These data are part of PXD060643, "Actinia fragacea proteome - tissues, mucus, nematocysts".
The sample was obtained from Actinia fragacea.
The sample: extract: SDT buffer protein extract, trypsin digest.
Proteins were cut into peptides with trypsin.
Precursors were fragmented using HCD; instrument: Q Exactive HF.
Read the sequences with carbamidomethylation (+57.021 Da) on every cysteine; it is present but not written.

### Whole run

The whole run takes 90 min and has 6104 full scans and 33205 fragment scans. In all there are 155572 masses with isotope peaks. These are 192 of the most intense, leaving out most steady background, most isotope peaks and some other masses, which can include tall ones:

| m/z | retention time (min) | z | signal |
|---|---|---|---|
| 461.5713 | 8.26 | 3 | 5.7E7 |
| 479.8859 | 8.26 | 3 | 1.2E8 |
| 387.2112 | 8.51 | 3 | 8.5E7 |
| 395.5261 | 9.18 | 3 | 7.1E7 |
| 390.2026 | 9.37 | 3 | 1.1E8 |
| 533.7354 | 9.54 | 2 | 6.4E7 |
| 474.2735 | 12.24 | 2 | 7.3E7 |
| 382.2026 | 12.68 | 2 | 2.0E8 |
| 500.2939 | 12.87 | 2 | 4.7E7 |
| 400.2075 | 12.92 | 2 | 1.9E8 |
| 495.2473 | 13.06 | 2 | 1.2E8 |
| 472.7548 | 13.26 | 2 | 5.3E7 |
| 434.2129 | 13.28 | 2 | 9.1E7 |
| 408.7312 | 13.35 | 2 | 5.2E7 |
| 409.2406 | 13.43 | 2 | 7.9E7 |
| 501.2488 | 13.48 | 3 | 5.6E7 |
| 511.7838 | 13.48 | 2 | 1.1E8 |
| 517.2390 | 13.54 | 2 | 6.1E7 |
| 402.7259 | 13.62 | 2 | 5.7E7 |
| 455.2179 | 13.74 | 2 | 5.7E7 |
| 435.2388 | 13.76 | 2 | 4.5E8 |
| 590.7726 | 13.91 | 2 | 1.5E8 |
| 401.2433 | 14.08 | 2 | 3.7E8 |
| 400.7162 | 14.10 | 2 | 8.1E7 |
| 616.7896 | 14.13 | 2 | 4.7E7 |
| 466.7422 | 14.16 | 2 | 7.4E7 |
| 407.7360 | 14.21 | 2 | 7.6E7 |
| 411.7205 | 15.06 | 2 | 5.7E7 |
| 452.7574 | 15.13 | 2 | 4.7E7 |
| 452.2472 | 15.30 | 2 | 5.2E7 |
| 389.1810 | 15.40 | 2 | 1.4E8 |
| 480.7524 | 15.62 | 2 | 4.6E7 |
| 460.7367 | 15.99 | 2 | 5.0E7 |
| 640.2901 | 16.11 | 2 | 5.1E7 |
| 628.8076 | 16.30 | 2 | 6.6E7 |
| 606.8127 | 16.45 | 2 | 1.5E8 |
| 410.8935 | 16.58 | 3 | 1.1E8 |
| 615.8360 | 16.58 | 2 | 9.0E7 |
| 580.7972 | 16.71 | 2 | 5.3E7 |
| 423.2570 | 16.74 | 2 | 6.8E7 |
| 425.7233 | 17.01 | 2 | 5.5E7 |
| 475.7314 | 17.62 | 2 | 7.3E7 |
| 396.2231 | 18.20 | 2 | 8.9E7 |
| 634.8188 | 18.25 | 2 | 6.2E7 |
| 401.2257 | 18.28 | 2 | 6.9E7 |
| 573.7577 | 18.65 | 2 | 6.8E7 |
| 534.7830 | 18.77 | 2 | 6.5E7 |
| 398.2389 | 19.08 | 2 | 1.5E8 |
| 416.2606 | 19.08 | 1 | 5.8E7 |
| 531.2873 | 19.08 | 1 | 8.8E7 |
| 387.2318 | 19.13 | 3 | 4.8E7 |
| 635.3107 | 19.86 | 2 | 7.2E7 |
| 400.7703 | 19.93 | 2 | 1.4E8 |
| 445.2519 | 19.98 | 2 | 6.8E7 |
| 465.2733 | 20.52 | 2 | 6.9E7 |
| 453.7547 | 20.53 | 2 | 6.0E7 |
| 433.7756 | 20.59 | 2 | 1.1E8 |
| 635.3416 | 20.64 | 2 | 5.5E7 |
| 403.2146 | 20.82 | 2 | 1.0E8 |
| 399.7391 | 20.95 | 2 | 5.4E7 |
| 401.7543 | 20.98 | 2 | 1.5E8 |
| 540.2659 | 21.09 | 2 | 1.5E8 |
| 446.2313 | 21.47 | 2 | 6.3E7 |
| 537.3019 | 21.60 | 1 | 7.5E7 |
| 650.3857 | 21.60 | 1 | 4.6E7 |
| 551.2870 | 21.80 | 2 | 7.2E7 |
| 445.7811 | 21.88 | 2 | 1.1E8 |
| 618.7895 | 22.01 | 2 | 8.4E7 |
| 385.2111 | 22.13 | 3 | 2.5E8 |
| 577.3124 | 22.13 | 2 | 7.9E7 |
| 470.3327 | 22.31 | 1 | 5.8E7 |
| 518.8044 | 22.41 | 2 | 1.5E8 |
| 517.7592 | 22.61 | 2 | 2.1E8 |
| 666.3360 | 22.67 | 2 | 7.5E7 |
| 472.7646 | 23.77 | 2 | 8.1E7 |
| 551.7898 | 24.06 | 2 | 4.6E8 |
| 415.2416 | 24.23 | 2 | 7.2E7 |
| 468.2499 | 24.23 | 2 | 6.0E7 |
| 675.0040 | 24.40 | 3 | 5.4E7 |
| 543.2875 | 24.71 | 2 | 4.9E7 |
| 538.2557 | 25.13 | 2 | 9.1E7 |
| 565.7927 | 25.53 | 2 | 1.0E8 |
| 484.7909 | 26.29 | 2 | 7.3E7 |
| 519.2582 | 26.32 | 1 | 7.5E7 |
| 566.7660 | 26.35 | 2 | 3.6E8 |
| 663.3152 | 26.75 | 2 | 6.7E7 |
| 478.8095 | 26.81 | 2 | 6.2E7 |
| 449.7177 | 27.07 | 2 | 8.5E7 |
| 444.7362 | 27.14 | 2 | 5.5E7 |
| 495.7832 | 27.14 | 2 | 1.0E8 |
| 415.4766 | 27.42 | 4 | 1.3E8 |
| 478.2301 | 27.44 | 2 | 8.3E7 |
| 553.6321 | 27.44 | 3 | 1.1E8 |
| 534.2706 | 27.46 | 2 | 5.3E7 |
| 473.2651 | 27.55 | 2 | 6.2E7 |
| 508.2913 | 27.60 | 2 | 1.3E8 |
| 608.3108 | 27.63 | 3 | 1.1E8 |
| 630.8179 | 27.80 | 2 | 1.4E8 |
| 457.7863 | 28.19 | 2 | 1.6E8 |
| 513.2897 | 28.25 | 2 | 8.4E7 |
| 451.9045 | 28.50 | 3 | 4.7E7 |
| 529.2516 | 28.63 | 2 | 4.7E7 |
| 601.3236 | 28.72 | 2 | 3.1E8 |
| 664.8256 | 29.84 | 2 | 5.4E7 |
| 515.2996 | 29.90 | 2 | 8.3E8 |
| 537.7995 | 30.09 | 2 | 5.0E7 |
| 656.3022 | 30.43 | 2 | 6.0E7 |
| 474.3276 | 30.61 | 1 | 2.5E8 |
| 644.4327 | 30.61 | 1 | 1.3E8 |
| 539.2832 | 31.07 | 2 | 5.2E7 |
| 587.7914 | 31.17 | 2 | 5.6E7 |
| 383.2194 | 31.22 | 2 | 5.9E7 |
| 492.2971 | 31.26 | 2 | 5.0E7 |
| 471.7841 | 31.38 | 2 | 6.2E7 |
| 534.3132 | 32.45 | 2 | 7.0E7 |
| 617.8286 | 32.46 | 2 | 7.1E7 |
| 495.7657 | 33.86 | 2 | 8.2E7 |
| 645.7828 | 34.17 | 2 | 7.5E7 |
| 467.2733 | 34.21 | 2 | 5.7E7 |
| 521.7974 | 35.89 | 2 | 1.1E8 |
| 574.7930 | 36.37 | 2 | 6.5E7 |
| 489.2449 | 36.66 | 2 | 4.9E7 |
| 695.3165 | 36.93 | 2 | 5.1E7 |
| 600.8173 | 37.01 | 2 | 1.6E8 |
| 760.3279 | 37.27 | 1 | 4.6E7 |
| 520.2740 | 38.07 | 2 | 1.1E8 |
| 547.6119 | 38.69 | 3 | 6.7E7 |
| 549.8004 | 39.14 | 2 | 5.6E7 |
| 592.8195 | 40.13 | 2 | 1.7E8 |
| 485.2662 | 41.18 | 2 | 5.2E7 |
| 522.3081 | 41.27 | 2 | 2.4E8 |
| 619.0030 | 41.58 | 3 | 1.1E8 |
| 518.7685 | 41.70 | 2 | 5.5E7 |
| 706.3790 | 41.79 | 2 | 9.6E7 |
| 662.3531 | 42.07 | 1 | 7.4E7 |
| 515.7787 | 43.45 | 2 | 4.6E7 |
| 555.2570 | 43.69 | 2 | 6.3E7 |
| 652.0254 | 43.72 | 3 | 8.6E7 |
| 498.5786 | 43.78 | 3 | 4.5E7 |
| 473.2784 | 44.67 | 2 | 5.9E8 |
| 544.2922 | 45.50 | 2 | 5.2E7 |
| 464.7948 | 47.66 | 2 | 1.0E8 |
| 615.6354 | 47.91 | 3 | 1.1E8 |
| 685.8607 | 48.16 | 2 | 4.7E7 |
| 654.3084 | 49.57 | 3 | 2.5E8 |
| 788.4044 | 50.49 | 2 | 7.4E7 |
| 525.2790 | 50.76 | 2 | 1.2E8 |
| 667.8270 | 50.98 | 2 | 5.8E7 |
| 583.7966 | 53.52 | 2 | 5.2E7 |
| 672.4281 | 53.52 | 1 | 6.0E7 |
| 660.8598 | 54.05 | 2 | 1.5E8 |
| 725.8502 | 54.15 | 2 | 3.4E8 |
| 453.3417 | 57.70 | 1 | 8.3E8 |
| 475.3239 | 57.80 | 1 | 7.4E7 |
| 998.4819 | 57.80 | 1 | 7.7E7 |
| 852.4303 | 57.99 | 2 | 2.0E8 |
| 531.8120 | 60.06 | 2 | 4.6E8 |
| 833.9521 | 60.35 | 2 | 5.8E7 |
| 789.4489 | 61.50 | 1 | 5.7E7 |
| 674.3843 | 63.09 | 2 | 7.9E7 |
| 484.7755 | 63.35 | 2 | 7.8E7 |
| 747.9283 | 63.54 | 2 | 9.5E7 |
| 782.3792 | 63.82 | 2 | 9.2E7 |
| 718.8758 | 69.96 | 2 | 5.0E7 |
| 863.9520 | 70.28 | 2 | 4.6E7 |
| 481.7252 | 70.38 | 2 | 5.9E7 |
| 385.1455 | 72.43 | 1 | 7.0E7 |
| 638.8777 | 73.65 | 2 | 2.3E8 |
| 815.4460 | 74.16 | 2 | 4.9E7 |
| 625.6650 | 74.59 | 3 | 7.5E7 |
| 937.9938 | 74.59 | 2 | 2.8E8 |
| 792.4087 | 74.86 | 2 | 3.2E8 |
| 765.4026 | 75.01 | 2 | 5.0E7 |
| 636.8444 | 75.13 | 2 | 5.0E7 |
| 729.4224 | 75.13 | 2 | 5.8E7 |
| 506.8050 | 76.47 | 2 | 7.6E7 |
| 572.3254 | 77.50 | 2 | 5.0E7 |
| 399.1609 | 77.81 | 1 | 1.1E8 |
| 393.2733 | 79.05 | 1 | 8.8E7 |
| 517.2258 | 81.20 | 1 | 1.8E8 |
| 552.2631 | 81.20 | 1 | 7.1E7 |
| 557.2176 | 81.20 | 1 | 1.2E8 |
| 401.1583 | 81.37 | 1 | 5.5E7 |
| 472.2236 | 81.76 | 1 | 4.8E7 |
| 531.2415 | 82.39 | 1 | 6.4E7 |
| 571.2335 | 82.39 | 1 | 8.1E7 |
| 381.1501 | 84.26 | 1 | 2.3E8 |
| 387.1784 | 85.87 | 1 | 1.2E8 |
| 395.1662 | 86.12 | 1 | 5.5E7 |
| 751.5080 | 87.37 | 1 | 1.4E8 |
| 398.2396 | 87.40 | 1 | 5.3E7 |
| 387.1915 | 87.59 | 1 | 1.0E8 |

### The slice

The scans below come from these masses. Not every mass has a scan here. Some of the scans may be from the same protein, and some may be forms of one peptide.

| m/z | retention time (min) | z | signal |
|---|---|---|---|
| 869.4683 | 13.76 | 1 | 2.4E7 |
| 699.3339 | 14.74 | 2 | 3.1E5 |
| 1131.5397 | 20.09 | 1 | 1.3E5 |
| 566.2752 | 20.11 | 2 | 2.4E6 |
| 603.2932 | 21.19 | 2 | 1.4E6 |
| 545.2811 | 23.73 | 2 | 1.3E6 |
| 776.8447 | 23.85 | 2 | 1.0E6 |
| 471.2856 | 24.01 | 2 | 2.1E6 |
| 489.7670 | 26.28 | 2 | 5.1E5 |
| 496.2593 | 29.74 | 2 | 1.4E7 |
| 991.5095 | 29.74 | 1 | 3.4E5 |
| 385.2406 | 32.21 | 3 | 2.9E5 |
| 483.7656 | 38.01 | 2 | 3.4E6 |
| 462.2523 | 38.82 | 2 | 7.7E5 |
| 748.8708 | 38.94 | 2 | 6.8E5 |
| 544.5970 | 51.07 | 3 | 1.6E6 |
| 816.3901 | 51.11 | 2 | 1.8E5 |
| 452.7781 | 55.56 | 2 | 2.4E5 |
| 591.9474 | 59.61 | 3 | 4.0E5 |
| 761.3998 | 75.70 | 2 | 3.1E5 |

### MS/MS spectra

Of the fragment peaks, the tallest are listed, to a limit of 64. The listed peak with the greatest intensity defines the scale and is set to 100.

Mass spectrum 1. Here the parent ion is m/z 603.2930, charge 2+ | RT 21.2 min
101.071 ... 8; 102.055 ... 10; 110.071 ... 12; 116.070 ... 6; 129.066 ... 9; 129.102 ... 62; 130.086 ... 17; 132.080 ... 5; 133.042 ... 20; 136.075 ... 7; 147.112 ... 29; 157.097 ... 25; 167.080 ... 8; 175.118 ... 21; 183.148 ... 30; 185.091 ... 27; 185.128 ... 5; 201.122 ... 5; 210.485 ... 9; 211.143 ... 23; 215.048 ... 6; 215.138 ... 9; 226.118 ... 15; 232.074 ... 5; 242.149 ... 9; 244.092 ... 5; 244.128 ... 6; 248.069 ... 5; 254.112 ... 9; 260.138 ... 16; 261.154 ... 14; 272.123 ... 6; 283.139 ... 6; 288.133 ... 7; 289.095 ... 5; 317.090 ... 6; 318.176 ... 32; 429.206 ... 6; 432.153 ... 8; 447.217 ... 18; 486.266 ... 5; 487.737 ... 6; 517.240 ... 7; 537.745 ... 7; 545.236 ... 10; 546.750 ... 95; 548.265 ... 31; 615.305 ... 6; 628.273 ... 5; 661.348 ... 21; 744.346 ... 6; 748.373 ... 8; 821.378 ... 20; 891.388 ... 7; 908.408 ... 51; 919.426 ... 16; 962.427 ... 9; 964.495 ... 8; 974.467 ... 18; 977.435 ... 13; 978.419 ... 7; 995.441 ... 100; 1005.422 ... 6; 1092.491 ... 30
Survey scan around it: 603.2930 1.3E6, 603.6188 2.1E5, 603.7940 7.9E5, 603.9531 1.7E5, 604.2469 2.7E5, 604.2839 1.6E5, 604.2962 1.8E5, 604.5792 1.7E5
Rank 1: LPSSCLTEGNK
Match confidence: confident
Source protein: Sushi, von Willebrand factor type A, EGF and pentraxin domain-containing protein 1-like (LOC116304347, A0A6P8IUS3, Actinia tenebrosa)
Peaks accounted for:
imm. E: 102.06
y1-H2O: 129.10
y1-NH3: 130.09
imm. C(cam): 133.04
y1: 147.11
internal-PS-CO: 157.10
internal-PS-H2O: 167.08
a2: 183.15
internal-PS: 185.09
b2: 211.14
internal-LT: 215.14
y2-NH3: 244.13
internal-SC: 248.07
internal-PSS-H2O: 254.11
y2: 261.15
internal-PSS: 272.12
y3: 318.18
y4-H2O: 429.21
internal-PSSC: 432.15
y4: 447.22
a5: 517.24
y10-H2O²⁺: 537.75
b5: 545.24
y10²⁺: 546.75
y5: 548.27
y6: 661.35
y7: 821.38
y8-NH3: 891.39
y8: 908.41
y9-H2O: 977.44
y9-NH3: 978.42
y9: 995.44
y10: 1092.49

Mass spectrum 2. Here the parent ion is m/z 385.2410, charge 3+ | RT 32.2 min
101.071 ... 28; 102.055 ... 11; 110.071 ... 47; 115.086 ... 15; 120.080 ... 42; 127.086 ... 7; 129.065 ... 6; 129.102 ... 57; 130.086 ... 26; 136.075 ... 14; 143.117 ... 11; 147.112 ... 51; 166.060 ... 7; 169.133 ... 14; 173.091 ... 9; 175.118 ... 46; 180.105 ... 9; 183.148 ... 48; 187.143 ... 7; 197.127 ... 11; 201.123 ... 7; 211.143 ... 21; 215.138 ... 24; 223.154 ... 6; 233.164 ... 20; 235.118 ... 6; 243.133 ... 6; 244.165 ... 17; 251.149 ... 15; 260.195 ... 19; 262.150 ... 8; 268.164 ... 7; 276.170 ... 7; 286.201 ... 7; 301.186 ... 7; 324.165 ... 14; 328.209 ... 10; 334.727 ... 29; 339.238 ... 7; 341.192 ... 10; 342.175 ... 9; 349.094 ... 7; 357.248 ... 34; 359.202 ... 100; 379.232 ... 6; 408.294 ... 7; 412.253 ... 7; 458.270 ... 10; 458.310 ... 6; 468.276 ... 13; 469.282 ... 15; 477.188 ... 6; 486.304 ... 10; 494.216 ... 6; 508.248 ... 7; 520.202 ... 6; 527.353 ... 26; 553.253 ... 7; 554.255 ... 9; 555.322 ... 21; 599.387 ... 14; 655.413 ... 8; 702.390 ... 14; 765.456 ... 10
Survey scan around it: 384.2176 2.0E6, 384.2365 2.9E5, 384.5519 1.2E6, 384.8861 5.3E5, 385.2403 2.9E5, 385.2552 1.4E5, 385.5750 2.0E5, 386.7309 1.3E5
Rank 1: IFKPIPVPSR
Match confidence: confident
Source protein: Eukaryotic translation initiation factor 3 subunit H (LOC116293583, A0A6P8HWD1, Actinia tenebrosa)
Peaks accounted for:
imm. F: 120.08
y1: 175.12
y3²⁺: 180.11
a2: 233.16
y2: 262.15
internal-KPI: 339.24
y3-H2O: 341.19
y3-NH3: 342.18
y3: 359.20
parent-H2O³⁺: 379.23
y4: 458.27
a4: 458.31
b4-NH3: 469.28
b4: 486.30
y5: 555.32
b5: 599.39
y7: 765.46

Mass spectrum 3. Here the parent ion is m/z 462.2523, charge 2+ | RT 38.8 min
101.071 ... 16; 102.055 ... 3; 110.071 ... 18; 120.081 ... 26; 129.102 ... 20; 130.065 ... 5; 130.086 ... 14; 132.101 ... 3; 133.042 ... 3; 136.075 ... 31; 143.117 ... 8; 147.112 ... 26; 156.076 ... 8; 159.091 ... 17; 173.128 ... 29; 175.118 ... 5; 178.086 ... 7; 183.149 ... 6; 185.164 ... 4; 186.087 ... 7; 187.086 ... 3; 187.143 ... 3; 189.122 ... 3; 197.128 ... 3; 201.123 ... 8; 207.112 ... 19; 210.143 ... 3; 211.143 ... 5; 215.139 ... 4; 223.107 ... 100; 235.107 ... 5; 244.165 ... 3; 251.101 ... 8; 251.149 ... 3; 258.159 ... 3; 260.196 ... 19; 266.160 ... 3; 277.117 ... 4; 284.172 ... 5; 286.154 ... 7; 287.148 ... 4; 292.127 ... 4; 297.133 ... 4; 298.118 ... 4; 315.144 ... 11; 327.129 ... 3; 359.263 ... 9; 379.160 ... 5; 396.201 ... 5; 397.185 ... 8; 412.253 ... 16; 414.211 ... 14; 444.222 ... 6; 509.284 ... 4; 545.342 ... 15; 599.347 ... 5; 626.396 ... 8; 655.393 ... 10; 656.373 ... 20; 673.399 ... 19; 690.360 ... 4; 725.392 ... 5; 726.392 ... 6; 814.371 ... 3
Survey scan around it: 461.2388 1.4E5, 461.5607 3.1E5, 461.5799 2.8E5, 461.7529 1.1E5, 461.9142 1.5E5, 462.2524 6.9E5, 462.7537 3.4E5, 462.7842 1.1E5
Rank 1: SYQWVIK
Match confidence: confident
Source protein: Digestive cysteine proteinase 2-like (LOC116287294, A0A6P8H074, Actinia tenebrosa)
Peaks accounted for:
imm. Q: 101.07
y1-H2O: 129.10
y1-NH3: 130.09
imm. Y: 136.08
y1: 147.11
imm. W: 159.09
a2: 223.11
b2: 251.10
internal-WV-CO: 258.16
y2: 260.20
internal-WV: 286.15
internal-QW-CO: 287.15
internal-YQ: 292.13
internal-QW: 315.14
y3: 359.26
b3: 379.16
internal-QWV: 414.21
y4: 545.34
y5-NH3: 656.37
y5: 673.40

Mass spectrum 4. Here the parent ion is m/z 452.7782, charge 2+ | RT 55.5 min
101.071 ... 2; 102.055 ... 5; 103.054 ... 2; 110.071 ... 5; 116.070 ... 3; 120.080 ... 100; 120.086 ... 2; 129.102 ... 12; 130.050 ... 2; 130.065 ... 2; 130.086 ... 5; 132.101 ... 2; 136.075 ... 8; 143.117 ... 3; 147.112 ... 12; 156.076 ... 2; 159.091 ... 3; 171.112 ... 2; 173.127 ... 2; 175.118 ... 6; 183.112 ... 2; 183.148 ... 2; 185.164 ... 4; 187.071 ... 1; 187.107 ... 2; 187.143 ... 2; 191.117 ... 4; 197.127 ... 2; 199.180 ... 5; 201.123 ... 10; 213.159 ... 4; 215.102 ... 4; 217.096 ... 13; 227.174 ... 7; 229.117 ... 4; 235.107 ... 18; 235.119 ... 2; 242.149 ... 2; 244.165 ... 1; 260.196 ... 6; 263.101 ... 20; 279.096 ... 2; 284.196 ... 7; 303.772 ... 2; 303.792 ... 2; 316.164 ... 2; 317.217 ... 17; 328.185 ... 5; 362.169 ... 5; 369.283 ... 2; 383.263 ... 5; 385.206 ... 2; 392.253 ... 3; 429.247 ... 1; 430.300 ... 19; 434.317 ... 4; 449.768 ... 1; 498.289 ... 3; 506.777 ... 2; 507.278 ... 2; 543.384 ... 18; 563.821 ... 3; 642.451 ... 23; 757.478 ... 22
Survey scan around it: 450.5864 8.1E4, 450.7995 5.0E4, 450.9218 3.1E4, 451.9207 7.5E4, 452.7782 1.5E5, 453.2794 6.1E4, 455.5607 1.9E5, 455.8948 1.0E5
Rank 1: FDVIIGLK
Match confidence: confident
Source protein: Uncharacterized protein LOC116302578 isoform X1 (LOC116302578, A0A6P8ILS3, Actinia tenebrosa)
Peaks accounted for:
imm. F: 120.08
y1-H2O: 129.10
y1-NH3: 130.09
internal-IG-CO: 143.12
y1: 147.11
internal-IG: 171.11
internal-VI-CO: 185.16
internal-DV-CO: 187.11
internal-II-CO: 199.18
internal-VI: 213.16
internal-DV: 215.10
internal-II: 227.17
a2: 235.11
y2: 260.20
b2: 263.10
internal-IIG: 284.20
y3: 317.22
internal-DVI: 328.19
b3: 362.17
internal-VIIG: 383.26
y4: 430.30
y5: 543.38
y6: 642.45
y7: 757.48

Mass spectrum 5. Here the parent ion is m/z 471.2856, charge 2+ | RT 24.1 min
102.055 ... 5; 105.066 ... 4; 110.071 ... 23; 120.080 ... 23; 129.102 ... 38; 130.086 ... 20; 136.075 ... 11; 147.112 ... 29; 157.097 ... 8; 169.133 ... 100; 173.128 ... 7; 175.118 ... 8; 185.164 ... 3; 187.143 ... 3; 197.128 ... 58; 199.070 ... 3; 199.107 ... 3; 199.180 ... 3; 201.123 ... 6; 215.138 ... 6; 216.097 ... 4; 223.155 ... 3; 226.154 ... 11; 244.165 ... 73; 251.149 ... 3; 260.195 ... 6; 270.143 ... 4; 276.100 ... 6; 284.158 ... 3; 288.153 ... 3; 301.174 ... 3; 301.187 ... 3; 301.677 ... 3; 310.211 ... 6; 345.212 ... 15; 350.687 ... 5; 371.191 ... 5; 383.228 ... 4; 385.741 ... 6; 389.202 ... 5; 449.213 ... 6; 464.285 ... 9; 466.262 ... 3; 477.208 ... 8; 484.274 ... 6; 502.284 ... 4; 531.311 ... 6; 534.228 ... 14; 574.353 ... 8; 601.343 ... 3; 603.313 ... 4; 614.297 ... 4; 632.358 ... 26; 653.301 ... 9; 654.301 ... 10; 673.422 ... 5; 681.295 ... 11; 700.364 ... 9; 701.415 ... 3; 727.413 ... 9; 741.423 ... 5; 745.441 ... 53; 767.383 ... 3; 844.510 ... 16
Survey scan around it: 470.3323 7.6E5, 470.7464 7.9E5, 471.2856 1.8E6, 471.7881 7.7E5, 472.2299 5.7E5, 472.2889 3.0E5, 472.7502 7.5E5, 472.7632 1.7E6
Rank 1: PVITSVTPK
Match confidence: confident
Source protein: Sushi, von Willebrand factor type A, EGF and pentraxin domain-containing protein 1-like (LOC116304347, A0A6P8IUS3, Actinia tenebrosa)
Peaks accounted for:
y1-H2O: 129.10
y1-NH3: 130.09
y1: 147.11
a2: 169.13
internal-VT-CO: 173.13
internal-IT-CO: 187.14
b2: 197.13
internal-TP: 199.11
internal-VT: 201.12
internal-IT: 215.14
y2-H2O: 226.15
y2: 244.17
internal-TSV-H2O: 270.14
internal-TSV: 288.15
b3: 310.21
y3: 345.21
internal-TSVT: 389.20
y5: 531.31
y6: 632.36
y7: 745.44
y8: 844.51

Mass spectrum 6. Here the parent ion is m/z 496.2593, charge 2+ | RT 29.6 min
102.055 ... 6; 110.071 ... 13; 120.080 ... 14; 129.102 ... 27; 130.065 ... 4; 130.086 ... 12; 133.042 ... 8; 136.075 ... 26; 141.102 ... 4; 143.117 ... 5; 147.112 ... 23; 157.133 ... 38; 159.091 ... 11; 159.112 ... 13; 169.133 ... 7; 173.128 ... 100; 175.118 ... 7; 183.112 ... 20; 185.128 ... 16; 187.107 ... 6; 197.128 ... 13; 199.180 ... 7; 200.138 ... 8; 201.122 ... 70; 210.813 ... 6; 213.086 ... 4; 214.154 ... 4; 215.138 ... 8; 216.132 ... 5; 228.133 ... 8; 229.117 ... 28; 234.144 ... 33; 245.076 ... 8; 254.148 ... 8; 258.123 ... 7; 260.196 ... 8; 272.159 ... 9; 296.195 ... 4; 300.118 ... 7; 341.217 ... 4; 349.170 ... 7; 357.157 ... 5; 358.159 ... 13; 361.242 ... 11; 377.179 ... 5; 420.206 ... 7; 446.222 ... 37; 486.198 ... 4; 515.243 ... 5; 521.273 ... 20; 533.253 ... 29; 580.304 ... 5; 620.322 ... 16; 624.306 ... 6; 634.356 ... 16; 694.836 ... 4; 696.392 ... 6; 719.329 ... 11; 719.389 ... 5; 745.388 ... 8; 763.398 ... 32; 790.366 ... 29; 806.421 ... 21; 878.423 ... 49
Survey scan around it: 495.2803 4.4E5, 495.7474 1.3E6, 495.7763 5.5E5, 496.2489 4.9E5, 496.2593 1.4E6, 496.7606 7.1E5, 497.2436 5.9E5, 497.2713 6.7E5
Rank 1: LDELCTIK
Match confidence: confident
Source protein: Uncharacterized protein ZK643.6-like (LOC116300132, A0A6P8I9R6, Actinia tenebrosa)
Peaks accounted for:
imm. E: 102.06
y1-H2O: 129.10
y1-NH3: 130.09
imm. C(cam): 133.04
y1: 147.11
a2: 201.12
b2: 229.12
y2: 260.20
b3: 358.16
y3: 361.24
y4: 521.27
y5: 634.36
y6-H2O: 745.39
y6: 763.40
y7: 878.42

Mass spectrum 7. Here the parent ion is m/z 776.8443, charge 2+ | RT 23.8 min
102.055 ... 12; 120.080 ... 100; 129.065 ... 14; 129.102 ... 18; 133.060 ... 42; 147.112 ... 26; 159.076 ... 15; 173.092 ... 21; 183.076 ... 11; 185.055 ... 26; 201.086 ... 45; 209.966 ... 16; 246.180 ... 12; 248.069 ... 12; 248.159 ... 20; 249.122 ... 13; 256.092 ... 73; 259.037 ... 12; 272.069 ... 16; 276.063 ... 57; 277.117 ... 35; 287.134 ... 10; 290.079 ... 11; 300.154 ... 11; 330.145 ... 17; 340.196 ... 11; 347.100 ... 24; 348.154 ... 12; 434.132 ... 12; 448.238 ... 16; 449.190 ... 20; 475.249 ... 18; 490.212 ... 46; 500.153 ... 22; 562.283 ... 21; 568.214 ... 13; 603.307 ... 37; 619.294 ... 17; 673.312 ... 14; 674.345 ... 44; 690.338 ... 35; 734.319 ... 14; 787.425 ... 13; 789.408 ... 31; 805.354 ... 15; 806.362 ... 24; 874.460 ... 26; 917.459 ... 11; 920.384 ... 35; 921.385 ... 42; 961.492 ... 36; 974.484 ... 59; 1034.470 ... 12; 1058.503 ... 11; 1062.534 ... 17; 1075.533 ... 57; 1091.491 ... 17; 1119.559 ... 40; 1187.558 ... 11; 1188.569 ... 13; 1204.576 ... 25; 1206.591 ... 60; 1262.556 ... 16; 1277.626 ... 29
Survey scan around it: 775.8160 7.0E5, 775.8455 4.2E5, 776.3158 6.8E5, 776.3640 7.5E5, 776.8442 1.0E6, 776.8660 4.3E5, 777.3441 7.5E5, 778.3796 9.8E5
Rank 1: DCASGTSSLAGANDVK
Match confidence: confident
Source protein: Sushi, von Willebrand factor type A, EGF and pentraxin domain-containing protein 1-like (LOC116304347, A0A6P8IUS3, Actinia tenebrosa)
Peaks accounted for:
y1-H2O: 129.10
y1: 147.11
y2: 246.18
a2: 248.07
b2: 276.06
b3: 347.10
b4: 434.13
y4: 475.25
y6: 603.31
y7: 674.35
y8: 787.43
y9: 874.46
y10: 961.49
y11: 1062.53
y12: 1119.56
y13: 1206.59
y14: 1277.63
Likely interfering peptide: ECGNGIDADAVNCR/2 at m/z 775.81, with b2 290.08, y3 449.19, y5 619.29, y6 734.32, y7 805.35, y8 920.38

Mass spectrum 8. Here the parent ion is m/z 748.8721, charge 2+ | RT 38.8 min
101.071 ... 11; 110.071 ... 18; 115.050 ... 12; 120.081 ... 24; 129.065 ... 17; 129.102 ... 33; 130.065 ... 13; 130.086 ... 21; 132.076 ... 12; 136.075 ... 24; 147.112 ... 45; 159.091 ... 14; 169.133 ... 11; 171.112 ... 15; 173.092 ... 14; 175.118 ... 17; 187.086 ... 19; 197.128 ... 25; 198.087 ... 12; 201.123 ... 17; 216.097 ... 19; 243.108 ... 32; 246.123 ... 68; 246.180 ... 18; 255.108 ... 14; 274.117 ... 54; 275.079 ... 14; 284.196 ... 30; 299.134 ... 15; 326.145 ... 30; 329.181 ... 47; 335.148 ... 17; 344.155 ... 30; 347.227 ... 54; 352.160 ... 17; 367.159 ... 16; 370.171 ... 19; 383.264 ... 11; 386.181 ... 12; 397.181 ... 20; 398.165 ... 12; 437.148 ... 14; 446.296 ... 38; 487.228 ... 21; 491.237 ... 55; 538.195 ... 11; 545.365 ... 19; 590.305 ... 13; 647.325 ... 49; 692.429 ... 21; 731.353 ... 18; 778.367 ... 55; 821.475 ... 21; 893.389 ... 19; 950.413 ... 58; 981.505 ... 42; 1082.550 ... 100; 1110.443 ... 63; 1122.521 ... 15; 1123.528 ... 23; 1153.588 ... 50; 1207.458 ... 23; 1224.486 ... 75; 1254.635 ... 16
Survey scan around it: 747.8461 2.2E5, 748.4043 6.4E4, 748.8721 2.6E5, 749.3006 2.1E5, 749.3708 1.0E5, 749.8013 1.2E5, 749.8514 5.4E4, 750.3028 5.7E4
Rank 1: AGNTATCEFVVTVK
Match confidence: confident
Source protein: Sushi, von Willebrand factor type A, EGF and pentraxin domain-containing protein 1-like (LOC116304347, A0A6P8IUS3, Actinia tenebrosa)
Peaks accounted for:
a2: 101.07
imm. F: 120.08
b2: 129.07
y1-H2O: 129.10
y1-NH3: 130.09
y1: 147.11
b3: 243.11
y2: 246.18
b4-H2O: 326.15
b4: 344.16
y3: 347.23
b5-H2O: 397.18
b5-NH3: 398.17
internal-CEF: 437.15
y4: 446.30
internal-TCEF: 538.20
y5: 545.37
y6: 692.43
y7: 821.48
y8: 981.51
y9: 1082.55
y10: 1153.59
y11: 1254.64

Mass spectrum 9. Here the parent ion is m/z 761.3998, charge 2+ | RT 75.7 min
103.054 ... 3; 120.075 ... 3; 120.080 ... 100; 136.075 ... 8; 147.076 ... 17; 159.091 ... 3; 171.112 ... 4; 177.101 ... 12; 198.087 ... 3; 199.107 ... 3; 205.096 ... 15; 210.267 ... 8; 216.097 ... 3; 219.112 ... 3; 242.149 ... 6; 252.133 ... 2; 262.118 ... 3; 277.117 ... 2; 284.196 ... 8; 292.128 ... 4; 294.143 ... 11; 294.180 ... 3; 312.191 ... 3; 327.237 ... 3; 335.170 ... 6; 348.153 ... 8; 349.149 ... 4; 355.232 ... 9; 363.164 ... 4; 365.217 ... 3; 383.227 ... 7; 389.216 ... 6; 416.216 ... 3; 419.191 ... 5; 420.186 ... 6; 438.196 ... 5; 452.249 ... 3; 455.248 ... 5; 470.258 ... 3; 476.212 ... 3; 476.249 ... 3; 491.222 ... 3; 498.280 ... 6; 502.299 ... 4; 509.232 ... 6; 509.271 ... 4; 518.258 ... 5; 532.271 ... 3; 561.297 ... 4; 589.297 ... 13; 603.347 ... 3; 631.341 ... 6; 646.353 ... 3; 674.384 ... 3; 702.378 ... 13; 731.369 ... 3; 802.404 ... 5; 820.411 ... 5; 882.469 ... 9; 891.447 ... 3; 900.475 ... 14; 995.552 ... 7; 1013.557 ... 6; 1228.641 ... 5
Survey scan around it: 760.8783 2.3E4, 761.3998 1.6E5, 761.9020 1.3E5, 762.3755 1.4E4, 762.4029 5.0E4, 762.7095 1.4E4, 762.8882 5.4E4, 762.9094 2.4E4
Rank 1: IGIAFEAPTIASGFGA
Match confidence: confident
Source protein: Proteasome subunit beta (LOC116306406, A0A6P8J431, Actinia tenebrosa)
Peaks accounted for:
imm. F: 120.08
y2: 147.08
b2: 171.11
internal-GF-CO: 177.10
internal-ASG-H2O: 198.09
internal-PT: 199.11
internal-GF: 205.10
internal-ASG: 216.10
internal-AF: 219.11
internal-GIA: 242.15
internal-GFG: 262.12
internal-FE: 277.12
b3: 284.20
internal-SGF: 292.13
y3: 294.14
internal-PTI-H2O: 294.18
internal-PTI: 312.19
a4: 327.24
internal-AFE: 348.15
internal-SGFG: 349.15
b4: 355.23
internal-ASGF: 363.16
internal-APTI: 383.23
internal-GIAF: 389.22
internal-AFEA: 419.19
y5-H2O: 420.19
y5: 438.20
internal-PTIAS: 470.26
y6-H2O: 491.22
b5: 502.30
y6: 509.23
a6: 603.35
b6: 631.34
a7: 674.38
b7: 702.38
y9-H2O: 802.40
y9: 820.41
b9-H2O: 882.47
y10: 891.45
b9: 900.48
b10-H2O: 995.55
b10: 1013.56
b13: 1228.64

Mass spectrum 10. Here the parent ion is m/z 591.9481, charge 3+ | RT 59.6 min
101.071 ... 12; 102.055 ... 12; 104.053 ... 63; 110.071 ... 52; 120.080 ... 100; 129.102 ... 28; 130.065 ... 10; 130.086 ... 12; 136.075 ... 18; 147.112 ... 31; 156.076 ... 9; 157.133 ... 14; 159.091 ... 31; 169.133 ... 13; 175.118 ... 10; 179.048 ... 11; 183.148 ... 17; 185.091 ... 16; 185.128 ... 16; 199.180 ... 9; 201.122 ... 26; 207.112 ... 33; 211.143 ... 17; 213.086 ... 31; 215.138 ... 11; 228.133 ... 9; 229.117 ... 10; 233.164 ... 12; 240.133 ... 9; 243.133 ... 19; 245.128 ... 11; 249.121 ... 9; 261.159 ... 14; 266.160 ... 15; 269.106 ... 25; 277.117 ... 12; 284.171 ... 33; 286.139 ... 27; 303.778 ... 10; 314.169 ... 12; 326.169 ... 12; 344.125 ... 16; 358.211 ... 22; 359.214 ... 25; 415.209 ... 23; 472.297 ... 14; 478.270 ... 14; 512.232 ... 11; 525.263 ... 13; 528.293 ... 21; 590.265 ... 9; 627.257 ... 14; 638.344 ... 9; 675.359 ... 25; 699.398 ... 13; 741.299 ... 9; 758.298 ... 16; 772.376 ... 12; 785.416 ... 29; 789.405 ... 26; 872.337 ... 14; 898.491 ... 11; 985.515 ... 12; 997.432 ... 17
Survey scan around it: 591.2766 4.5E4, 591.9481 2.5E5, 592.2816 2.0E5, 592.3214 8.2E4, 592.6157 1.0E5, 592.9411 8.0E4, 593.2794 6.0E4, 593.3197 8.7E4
Rank 1: MPDLGEDNLNFIMHK
Match confidence: confident
Source protein: Uncharacterized protein LOC116302578 isoform X1 (LOC116302578, A0A6P8ILS3, Actinia tenebrosa)
Peaks accounted for:
imm. E: 102.06
imm. M: 104.05
imm. H: 110.07
imm. F: 120.08
y1-H2O: 129.10
y1-NH3: 130.09
y1: 147.11
y2-H2O: 266.16
y2: 284.17
internal-DLG: 286.14
internal-PDL: 326.17
b3: 344.13
y3: 415.21
internal-PDLGE: 512.23
y4: 528.29
internal-PDLGED: 627.26
y5: 675.36
b7: 758.30
y6-NH3: 772.38
y6: 789.41
b8: 872.34

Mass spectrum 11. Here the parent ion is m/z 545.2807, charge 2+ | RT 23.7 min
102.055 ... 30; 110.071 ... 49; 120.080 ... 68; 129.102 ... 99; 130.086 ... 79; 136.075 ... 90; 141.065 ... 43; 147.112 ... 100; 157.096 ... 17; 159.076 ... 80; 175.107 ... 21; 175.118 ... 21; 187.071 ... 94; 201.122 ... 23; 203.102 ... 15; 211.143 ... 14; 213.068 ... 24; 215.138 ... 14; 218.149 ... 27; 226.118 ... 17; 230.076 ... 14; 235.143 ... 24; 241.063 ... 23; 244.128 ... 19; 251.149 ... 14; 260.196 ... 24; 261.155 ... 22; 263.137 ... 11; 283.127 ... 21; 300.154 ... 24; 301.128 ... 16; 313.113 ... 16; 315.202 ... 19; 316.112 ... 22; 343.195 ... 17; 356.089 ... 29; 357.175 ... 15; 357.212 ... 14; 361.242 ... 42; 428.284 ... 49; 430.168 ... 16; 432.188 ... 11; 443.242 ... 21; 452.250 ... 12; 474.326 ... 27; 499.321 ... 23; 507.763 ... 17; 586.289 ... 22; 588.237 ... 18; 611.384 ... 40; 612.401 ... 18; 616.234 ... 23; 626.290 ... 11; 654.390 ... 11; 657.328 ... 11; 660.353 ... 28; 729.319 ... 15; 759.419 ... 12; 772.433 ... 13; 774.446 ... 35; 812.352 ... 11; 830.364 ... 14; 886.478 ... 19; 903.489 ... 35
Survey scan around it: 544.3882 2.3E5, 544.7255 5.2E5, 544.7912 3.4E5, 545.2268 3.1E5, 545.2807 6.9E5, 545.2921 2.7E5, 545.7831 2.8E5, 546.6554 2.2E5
Rank 1: GEEYHITLK
Match confidence: confident
Source protein: Adipose-secreted signaling protein (LOC116304549, A0A6P8IVK1, Actinia tenebrosa)
Peaks accounted for:
imm. E: 102.06
imm. H: 110.07
y1-H2O: 129.10
y1-NH3: 130.09
imm. Y: 136.08
y1: 147.11
a2: 159.08
b2: 187.07
internal-IT: 215.14
internal-HI: 251.15
y2: 260.20
internal-YH: 301.13
b3: 316.11
y3: 361.24
internal-EYH: 430.17
y7-H2O²⁺: 443.24
y7²⁺: 452.25
y4: 474.33
y8-H2O²⁺: 507.76
a5: 588.24
y5: 611.38
b5: 616.23
b6: 729.32
y6: 774.45
b7-H2O: 812.35
b7: 830.36
y7: 903.49

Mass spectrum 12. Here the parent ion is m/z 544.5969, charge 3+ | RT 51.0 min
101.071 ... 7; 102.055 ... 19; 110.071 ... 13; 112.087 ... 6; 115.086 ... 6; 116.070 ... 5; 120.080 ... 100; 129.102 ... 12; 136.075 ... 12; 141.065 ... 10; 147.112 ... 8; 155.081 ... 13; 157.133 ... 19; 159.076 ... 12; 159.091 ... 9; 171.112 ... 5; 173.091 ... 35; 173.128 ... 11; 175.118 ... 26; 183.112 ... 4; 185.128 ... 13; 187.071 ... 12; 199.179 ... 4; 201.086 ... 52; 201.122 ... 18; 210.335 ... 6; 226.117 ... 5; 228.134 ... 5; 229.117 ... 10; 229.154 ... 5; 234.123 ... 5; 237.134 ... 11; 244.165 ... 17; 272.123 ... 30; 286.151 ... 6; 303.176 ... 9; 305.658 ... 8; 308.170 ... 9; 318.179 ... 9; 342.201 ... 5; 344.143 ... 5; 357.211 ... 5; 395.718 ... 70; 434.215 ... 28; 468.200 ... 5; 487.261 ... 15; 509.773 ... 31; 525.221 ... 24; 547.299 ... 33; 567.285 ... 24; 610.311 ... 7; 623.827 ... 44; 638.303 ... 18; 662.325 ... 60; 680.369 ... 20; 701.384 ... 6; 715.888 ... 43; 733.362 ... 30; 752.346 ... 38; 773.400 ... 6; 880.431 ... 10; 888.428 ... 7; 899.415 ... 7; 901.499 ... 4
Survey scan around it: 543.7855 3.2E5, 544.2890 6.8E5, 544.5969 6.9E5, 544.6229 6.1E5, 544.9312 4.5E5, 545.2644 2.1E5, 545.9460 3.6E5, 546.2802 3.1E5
Rank 1: VHACGLNFADLMQR
Match confidence: confident
Source protein: Synaptic vesicle membrane protein VAT-1 homolog (LOC116295166, A0A6P8I1L8, Actinia tenebrosa)
Peaks accounted for:
imm. Q: 101.07
imm. H: 110.07
imm. R-NH3: 112.09
imm. F: 120.08
y1: 175.12
b2: 237.13
y2-NH3: 286.15
y2: 303.18
b3: 308.17
y3: 434.22
b4: 468.20
b5: 525.22
y4: 547.30
a6: 610.31
b6: 638.30
y5: 662.33
y6: 733.36
b7: 752.35
y7: 880.43
b8: 899.42

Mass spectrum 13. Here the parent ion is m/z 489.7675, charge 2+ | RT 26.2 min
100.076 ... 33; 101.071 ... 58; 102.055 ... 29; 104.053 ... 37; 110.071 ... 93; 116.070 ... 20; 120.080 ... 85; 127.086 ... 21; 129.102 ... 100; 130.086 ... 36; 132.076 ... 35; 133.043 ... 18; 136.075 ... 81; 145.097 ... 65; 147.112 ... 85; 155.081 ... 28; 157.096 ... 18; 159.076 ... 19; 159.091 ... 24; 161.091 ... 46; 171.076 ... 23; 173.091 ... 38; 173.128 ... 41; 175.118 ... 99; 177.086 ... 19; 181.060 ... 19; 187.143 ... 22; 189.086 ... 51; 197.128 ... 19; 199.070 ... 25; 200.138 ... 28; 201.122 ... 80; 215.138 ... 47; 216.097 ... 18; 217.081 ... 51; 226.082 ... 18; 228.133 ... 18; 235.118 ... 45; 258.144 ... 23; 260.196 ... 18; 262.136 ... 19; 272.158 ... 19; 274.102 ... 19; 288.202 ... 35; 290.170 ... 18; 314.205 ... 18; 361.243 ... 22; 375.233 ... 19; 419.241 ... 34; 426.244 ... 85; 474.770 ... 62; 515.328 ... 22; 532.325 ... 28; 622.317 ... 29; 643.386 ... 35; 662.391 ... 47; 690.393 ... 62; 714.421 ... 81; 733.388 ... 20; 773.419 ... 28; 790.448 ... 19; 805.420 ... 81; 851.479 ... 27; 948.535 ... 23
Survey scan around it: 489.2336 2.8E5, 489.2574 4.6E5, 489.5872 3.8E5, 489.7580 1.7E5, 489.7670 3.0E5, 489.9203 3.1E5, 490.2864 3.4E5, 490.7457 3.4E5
Rank 1: TSQGMLTIK
Match confidence: confident
Source protein: Eukaryotic translation initiation factor 3 subunit H (LOC116293583, A0A6P8HWD1, Actinia tenebrosa)
Peaks accounted for:
imm. Q: 101.07
imm. M: 104.05
y1-H2O: 129.10
y1-NH3: 130.09
y1: 147.11
a2: 161.09
b2-H2O: 171.08
b2: 189.09
y2: 260.20
y3: 361.24
y6: 662.39
y7-NH3: 773.42
y7: 790.45

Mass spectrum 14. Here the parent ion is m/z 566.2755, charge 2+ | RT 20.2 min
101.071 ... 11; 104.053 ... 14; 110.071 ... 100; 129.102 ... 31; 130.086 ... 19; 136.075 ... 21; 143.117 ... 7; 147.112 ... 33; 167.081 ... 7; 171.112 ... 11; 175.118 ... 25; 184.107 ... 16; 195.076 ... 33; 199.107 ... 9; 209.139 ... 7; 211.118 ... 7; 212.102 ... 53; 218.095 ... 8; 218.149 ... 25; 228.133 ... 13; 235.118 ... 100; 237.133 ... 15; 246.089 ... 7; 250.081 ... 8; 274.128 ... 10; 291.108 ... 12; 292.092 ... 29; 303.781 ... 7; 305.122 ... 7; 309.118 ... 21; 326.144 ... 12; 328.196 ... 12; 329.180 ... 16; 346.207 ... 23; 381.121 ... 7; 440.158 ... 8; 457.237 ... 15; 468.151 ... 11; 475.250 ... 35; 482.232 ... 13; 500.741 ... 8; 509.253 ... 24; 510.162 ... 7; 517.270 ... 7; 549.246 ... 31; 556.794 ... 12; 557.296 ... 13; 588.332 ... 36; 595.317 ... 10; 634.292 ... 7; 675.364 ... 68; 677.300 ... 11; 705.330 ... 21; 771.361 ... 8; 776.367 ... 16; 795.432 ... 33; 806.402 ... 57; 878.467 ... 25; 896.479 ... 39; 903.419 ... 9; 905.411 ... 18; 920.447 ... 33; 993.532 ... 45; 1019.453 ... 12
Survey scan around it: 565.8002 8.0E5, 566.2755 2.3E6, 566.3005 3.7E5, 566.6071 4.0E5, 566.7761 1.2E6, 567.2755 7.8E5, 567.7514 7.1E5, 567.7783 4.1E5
Rank 1: NPNMSLEQAK
Match confidence: confident
Source protein: Proteasome subunit beta (LOC116306406, A0A6P8J431, Actinia tenebrosa)
Peaks accounted for:
imm. Q: 101.07
imm. M: 104.05
y1-H2O: 129.10
y1-NH3: 130.09
y1: 147.11
a2: 184.11
b2-NH3: 195.08
b2: 212.10
internal-NM-CO: 218.10
y2: 218.15
internal-NM: 246.09
b3-NH3: 309.12
b3: 326.14
y3-H2O: 328.20
y3-NH3: 329.18
y3: 346.21
b4-NH3: 440.16
y4-H2O: 457.24
y4: 475.25
y9-NH3²⁺: 500.74
y9²⁺: 509.25
y5: 588.33
y6: 675.36
y7: 806.40
y8-NH3: 903.42
y8: 920.45

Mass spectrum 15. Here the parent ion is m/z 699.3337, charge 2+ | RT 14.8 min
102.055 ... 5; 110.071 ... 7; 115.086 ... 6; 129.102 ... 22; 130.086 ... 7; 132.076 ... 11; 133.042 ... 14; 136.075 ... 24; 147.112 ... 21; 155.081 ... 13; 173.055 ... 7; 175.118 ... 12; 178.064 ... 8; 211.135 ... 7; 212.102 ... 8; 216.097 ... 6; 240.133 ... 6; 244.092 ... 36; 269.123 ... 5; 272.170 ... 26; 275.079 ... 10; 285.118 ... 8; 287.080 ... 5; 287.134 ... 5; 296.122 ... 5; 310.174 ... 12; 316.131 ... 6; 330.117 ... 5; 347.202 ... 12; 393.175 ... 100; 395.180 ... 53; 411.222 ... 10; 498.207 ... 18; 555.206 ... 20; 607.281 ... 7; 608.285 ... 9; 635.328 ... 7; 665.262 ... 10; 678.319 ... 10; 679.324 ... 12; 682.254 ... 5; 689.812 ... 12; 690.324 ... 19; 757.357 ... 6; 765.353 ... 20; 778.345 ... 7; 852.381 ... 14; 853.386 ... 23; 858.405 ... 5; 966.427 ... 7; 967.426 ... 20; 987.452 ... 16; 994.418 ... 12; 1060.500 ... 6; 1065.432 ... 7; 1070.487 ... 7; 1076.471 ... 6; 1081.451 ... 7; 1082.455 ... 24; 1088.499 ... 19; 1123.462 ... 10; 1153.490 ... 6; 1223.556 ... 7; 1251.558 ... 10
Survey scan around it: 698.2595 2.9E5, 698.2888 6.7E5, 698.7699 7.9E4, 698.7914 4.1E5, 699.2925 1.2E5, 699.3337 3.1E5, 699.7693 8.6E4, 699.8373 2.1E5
Rank 1: RICPETTETYK
Match confidence: fairly confident
Source protein: Digestive cysteine proteinase 2-like (LOC116287294, A0A6P8H074, Actinia tenebrosa)
Peaks accounted for:
imm. E: 102.06
y1-H2O: 129.10
y1-NH3: 130.09
imm. C(cam): 133.04
imm. Y: 136.08
y1: 147.11
y2: 310.17
y3: 411.22
parent-H2O²⁺: 690.32
b6: 757.36
y7-H2O: 853.39
b7: 858.41
b8: 987.45
a9: 1060.50
b9-H2O: 1070.49
b9: 1088.50
y10-H2O: 1223.56
b10: 1251.56

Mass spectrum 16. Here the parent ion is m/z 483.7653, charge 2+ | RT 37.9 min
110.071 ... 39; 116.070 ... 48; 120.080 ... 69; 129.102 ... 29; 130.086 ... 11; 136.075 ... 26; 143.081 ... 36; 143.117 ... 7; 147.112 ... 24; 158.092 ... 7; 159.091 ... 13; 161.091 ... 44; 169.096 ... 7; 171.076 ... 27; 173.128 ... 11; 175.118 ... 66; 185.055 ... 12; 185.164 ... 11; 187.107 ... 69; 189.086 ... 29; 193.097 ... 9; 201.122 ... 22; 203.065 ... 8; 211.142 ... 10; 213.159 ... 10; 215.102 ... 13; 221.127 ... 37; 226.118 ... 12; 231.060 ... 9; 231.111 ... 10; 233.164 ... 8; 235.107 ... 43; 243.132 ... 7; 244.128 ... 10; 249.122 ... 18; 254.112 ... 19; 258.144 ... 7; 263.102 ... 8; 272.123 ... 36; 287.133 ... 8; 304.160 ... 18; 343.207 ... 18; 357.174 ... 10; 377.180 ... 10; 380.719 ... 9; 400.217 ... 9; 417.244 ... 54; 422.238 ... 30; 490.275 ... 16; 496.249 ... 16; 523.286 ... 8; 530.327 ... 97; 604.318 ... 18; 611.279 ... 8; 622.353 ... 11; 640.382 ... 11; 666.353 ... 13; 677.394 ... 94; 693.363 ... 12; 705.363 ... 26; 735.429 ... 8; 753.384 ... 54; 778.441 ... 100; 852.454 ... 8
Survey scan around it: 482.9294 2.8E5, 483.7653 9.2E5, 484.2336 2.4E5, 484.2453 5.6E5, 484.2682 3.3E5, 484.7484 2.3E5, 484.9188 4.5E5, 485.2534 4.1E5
Rank 1: not identified

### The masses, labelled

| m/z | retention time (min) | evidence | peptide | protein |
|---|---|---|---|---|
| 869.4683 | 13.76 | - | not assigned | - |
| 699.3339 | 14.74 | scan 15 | RICPETTETYK | Digestive cysteine proteinase 2-like (A0A6P8H074) |
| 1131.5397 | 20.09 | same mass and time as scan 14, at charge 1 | NPNMSLEQAK | Proteasome subunit beta (A0A6P8J431) |
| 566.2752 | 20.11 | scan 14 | NPNMSLEQAK | Proteasome subunit beta (A0A6P8J431) |
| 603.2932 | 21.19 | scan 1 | LPSSCLTEGNK | Sushi, von Willebrand factor type A, EGF and pentraxin domain-containing protein 1-like (A0A6P8IUS3) |
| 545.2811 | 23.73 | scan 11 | GEEYHITLK | Adipose-secreted signaling protein (A0A6P8IVK1) |
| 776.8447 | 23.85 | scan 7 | DCASGTSSLAGANDVK | Sushi, von Willebrand factor type A, EGF and pentraxin domain-containing protein 1-like (A0A6P8IUS3) |
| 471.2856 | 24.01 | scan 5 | PVITSVTPK | Sushi, von Willebrand factor type A, EGF and pentraxin domain-containing protein 1-like (A0A6P8IUS3) |
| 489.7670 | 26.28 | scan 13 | TSQGMLTIK | Eukaryotic translation initiation factor 3 subunit H (A0A6P8HWD1) |
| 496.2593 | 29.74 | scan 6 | LDELCTIK | Uncharacterized protein ZK643.6-like (A0A6P8I9R6) |
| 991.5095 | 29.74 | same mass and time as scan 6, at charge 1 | LDELCTIK | Uncharacterized protein ZK643.6-like (A0A6P8I9R6) |
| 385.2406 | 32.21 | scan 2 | IFKPIPVPSR | Eukaryotic translation initiation factor 3 subunit H (A0A6P8HWD1) |
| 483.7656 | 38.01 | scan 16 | not assigned | - |
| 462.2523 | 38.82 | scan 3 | SYQWVIK | Digestive cysteine proteinase 2-like (A0A6P8H074) |
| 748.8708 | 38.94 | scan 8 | AGNTATCEFVVTVK | Sushi, von Willebrand factor type A, EGF and pentraxin domain-containing protein 1-like (A0A6P8IUS3) |
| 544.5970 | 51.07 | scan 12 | VHACGLNFADLMQR | Synaptic vesicle membrane protein VAT-1 homolog (A0A6P8I1L8) |
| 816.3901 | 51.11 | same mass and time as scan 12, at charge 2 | VHACGLNFADLMQR | Synaptic vesicle membrane protein VAT-1 homolog (A0A6P8I1L8) |
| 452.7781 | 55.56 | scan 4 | FDVIIGLK | Uncharacterized protein LOC116302578 isoform X1 (A0A6P8ILS3) |
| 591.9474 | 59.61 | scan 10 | MPDLGEDNLNFIMHK | Uncharacterized protein LOC116302578 isoform X1 (A0A6P8ILS3) |
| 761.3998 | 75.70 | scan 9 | IGIAFEAPTIASGFGA | Proteasome subunit beta (A0A6P8J431) |

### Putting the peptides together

- Scans 1, 5, 7 and 8: 4 peptides of Sushi, von Willebrand factor type A, EGF and pentraxin domain-containing protein 1-like (LOC116304347, A0A6P8IUS3, Actinia tenebrosa). These scans cover residues 359-369, 555-568, 693-708 and 769-777 of its 884 residues.
- Scans 2 and 13: 2 peptides of Eukaryotic translation initiation factor 3 subunit H (LOC116293583, A0A6P8HWD1, Actinia tenebrosa). These scans cover residues 138-146 and 285-294 of its 332 residues.
- Scans 3 and 15: 2 peptides of Digestive cysteine proteinase 2-like (LOC116287294, A0A6P8H074, Actinia tenebrosa). These scans cover residues 98-108 and 410-416 of its 556 residues.
- Scans 4 and 10: 2 peptides of Uncharacterized protein LOC116302578 isoform X1 (LOC116302578, A0A6P8ILS3, Actinia tenebrosa). These scans cover residues 712-726 and 901-908 of its 931 residues.
- Scans 9 and 14: 2 peptides of Proteasome subunit beta (LOC116306406, A0A6P8J431, Actinia tenebrosa). These scans cover residues 171-186 and 200-209 of its 262 residues.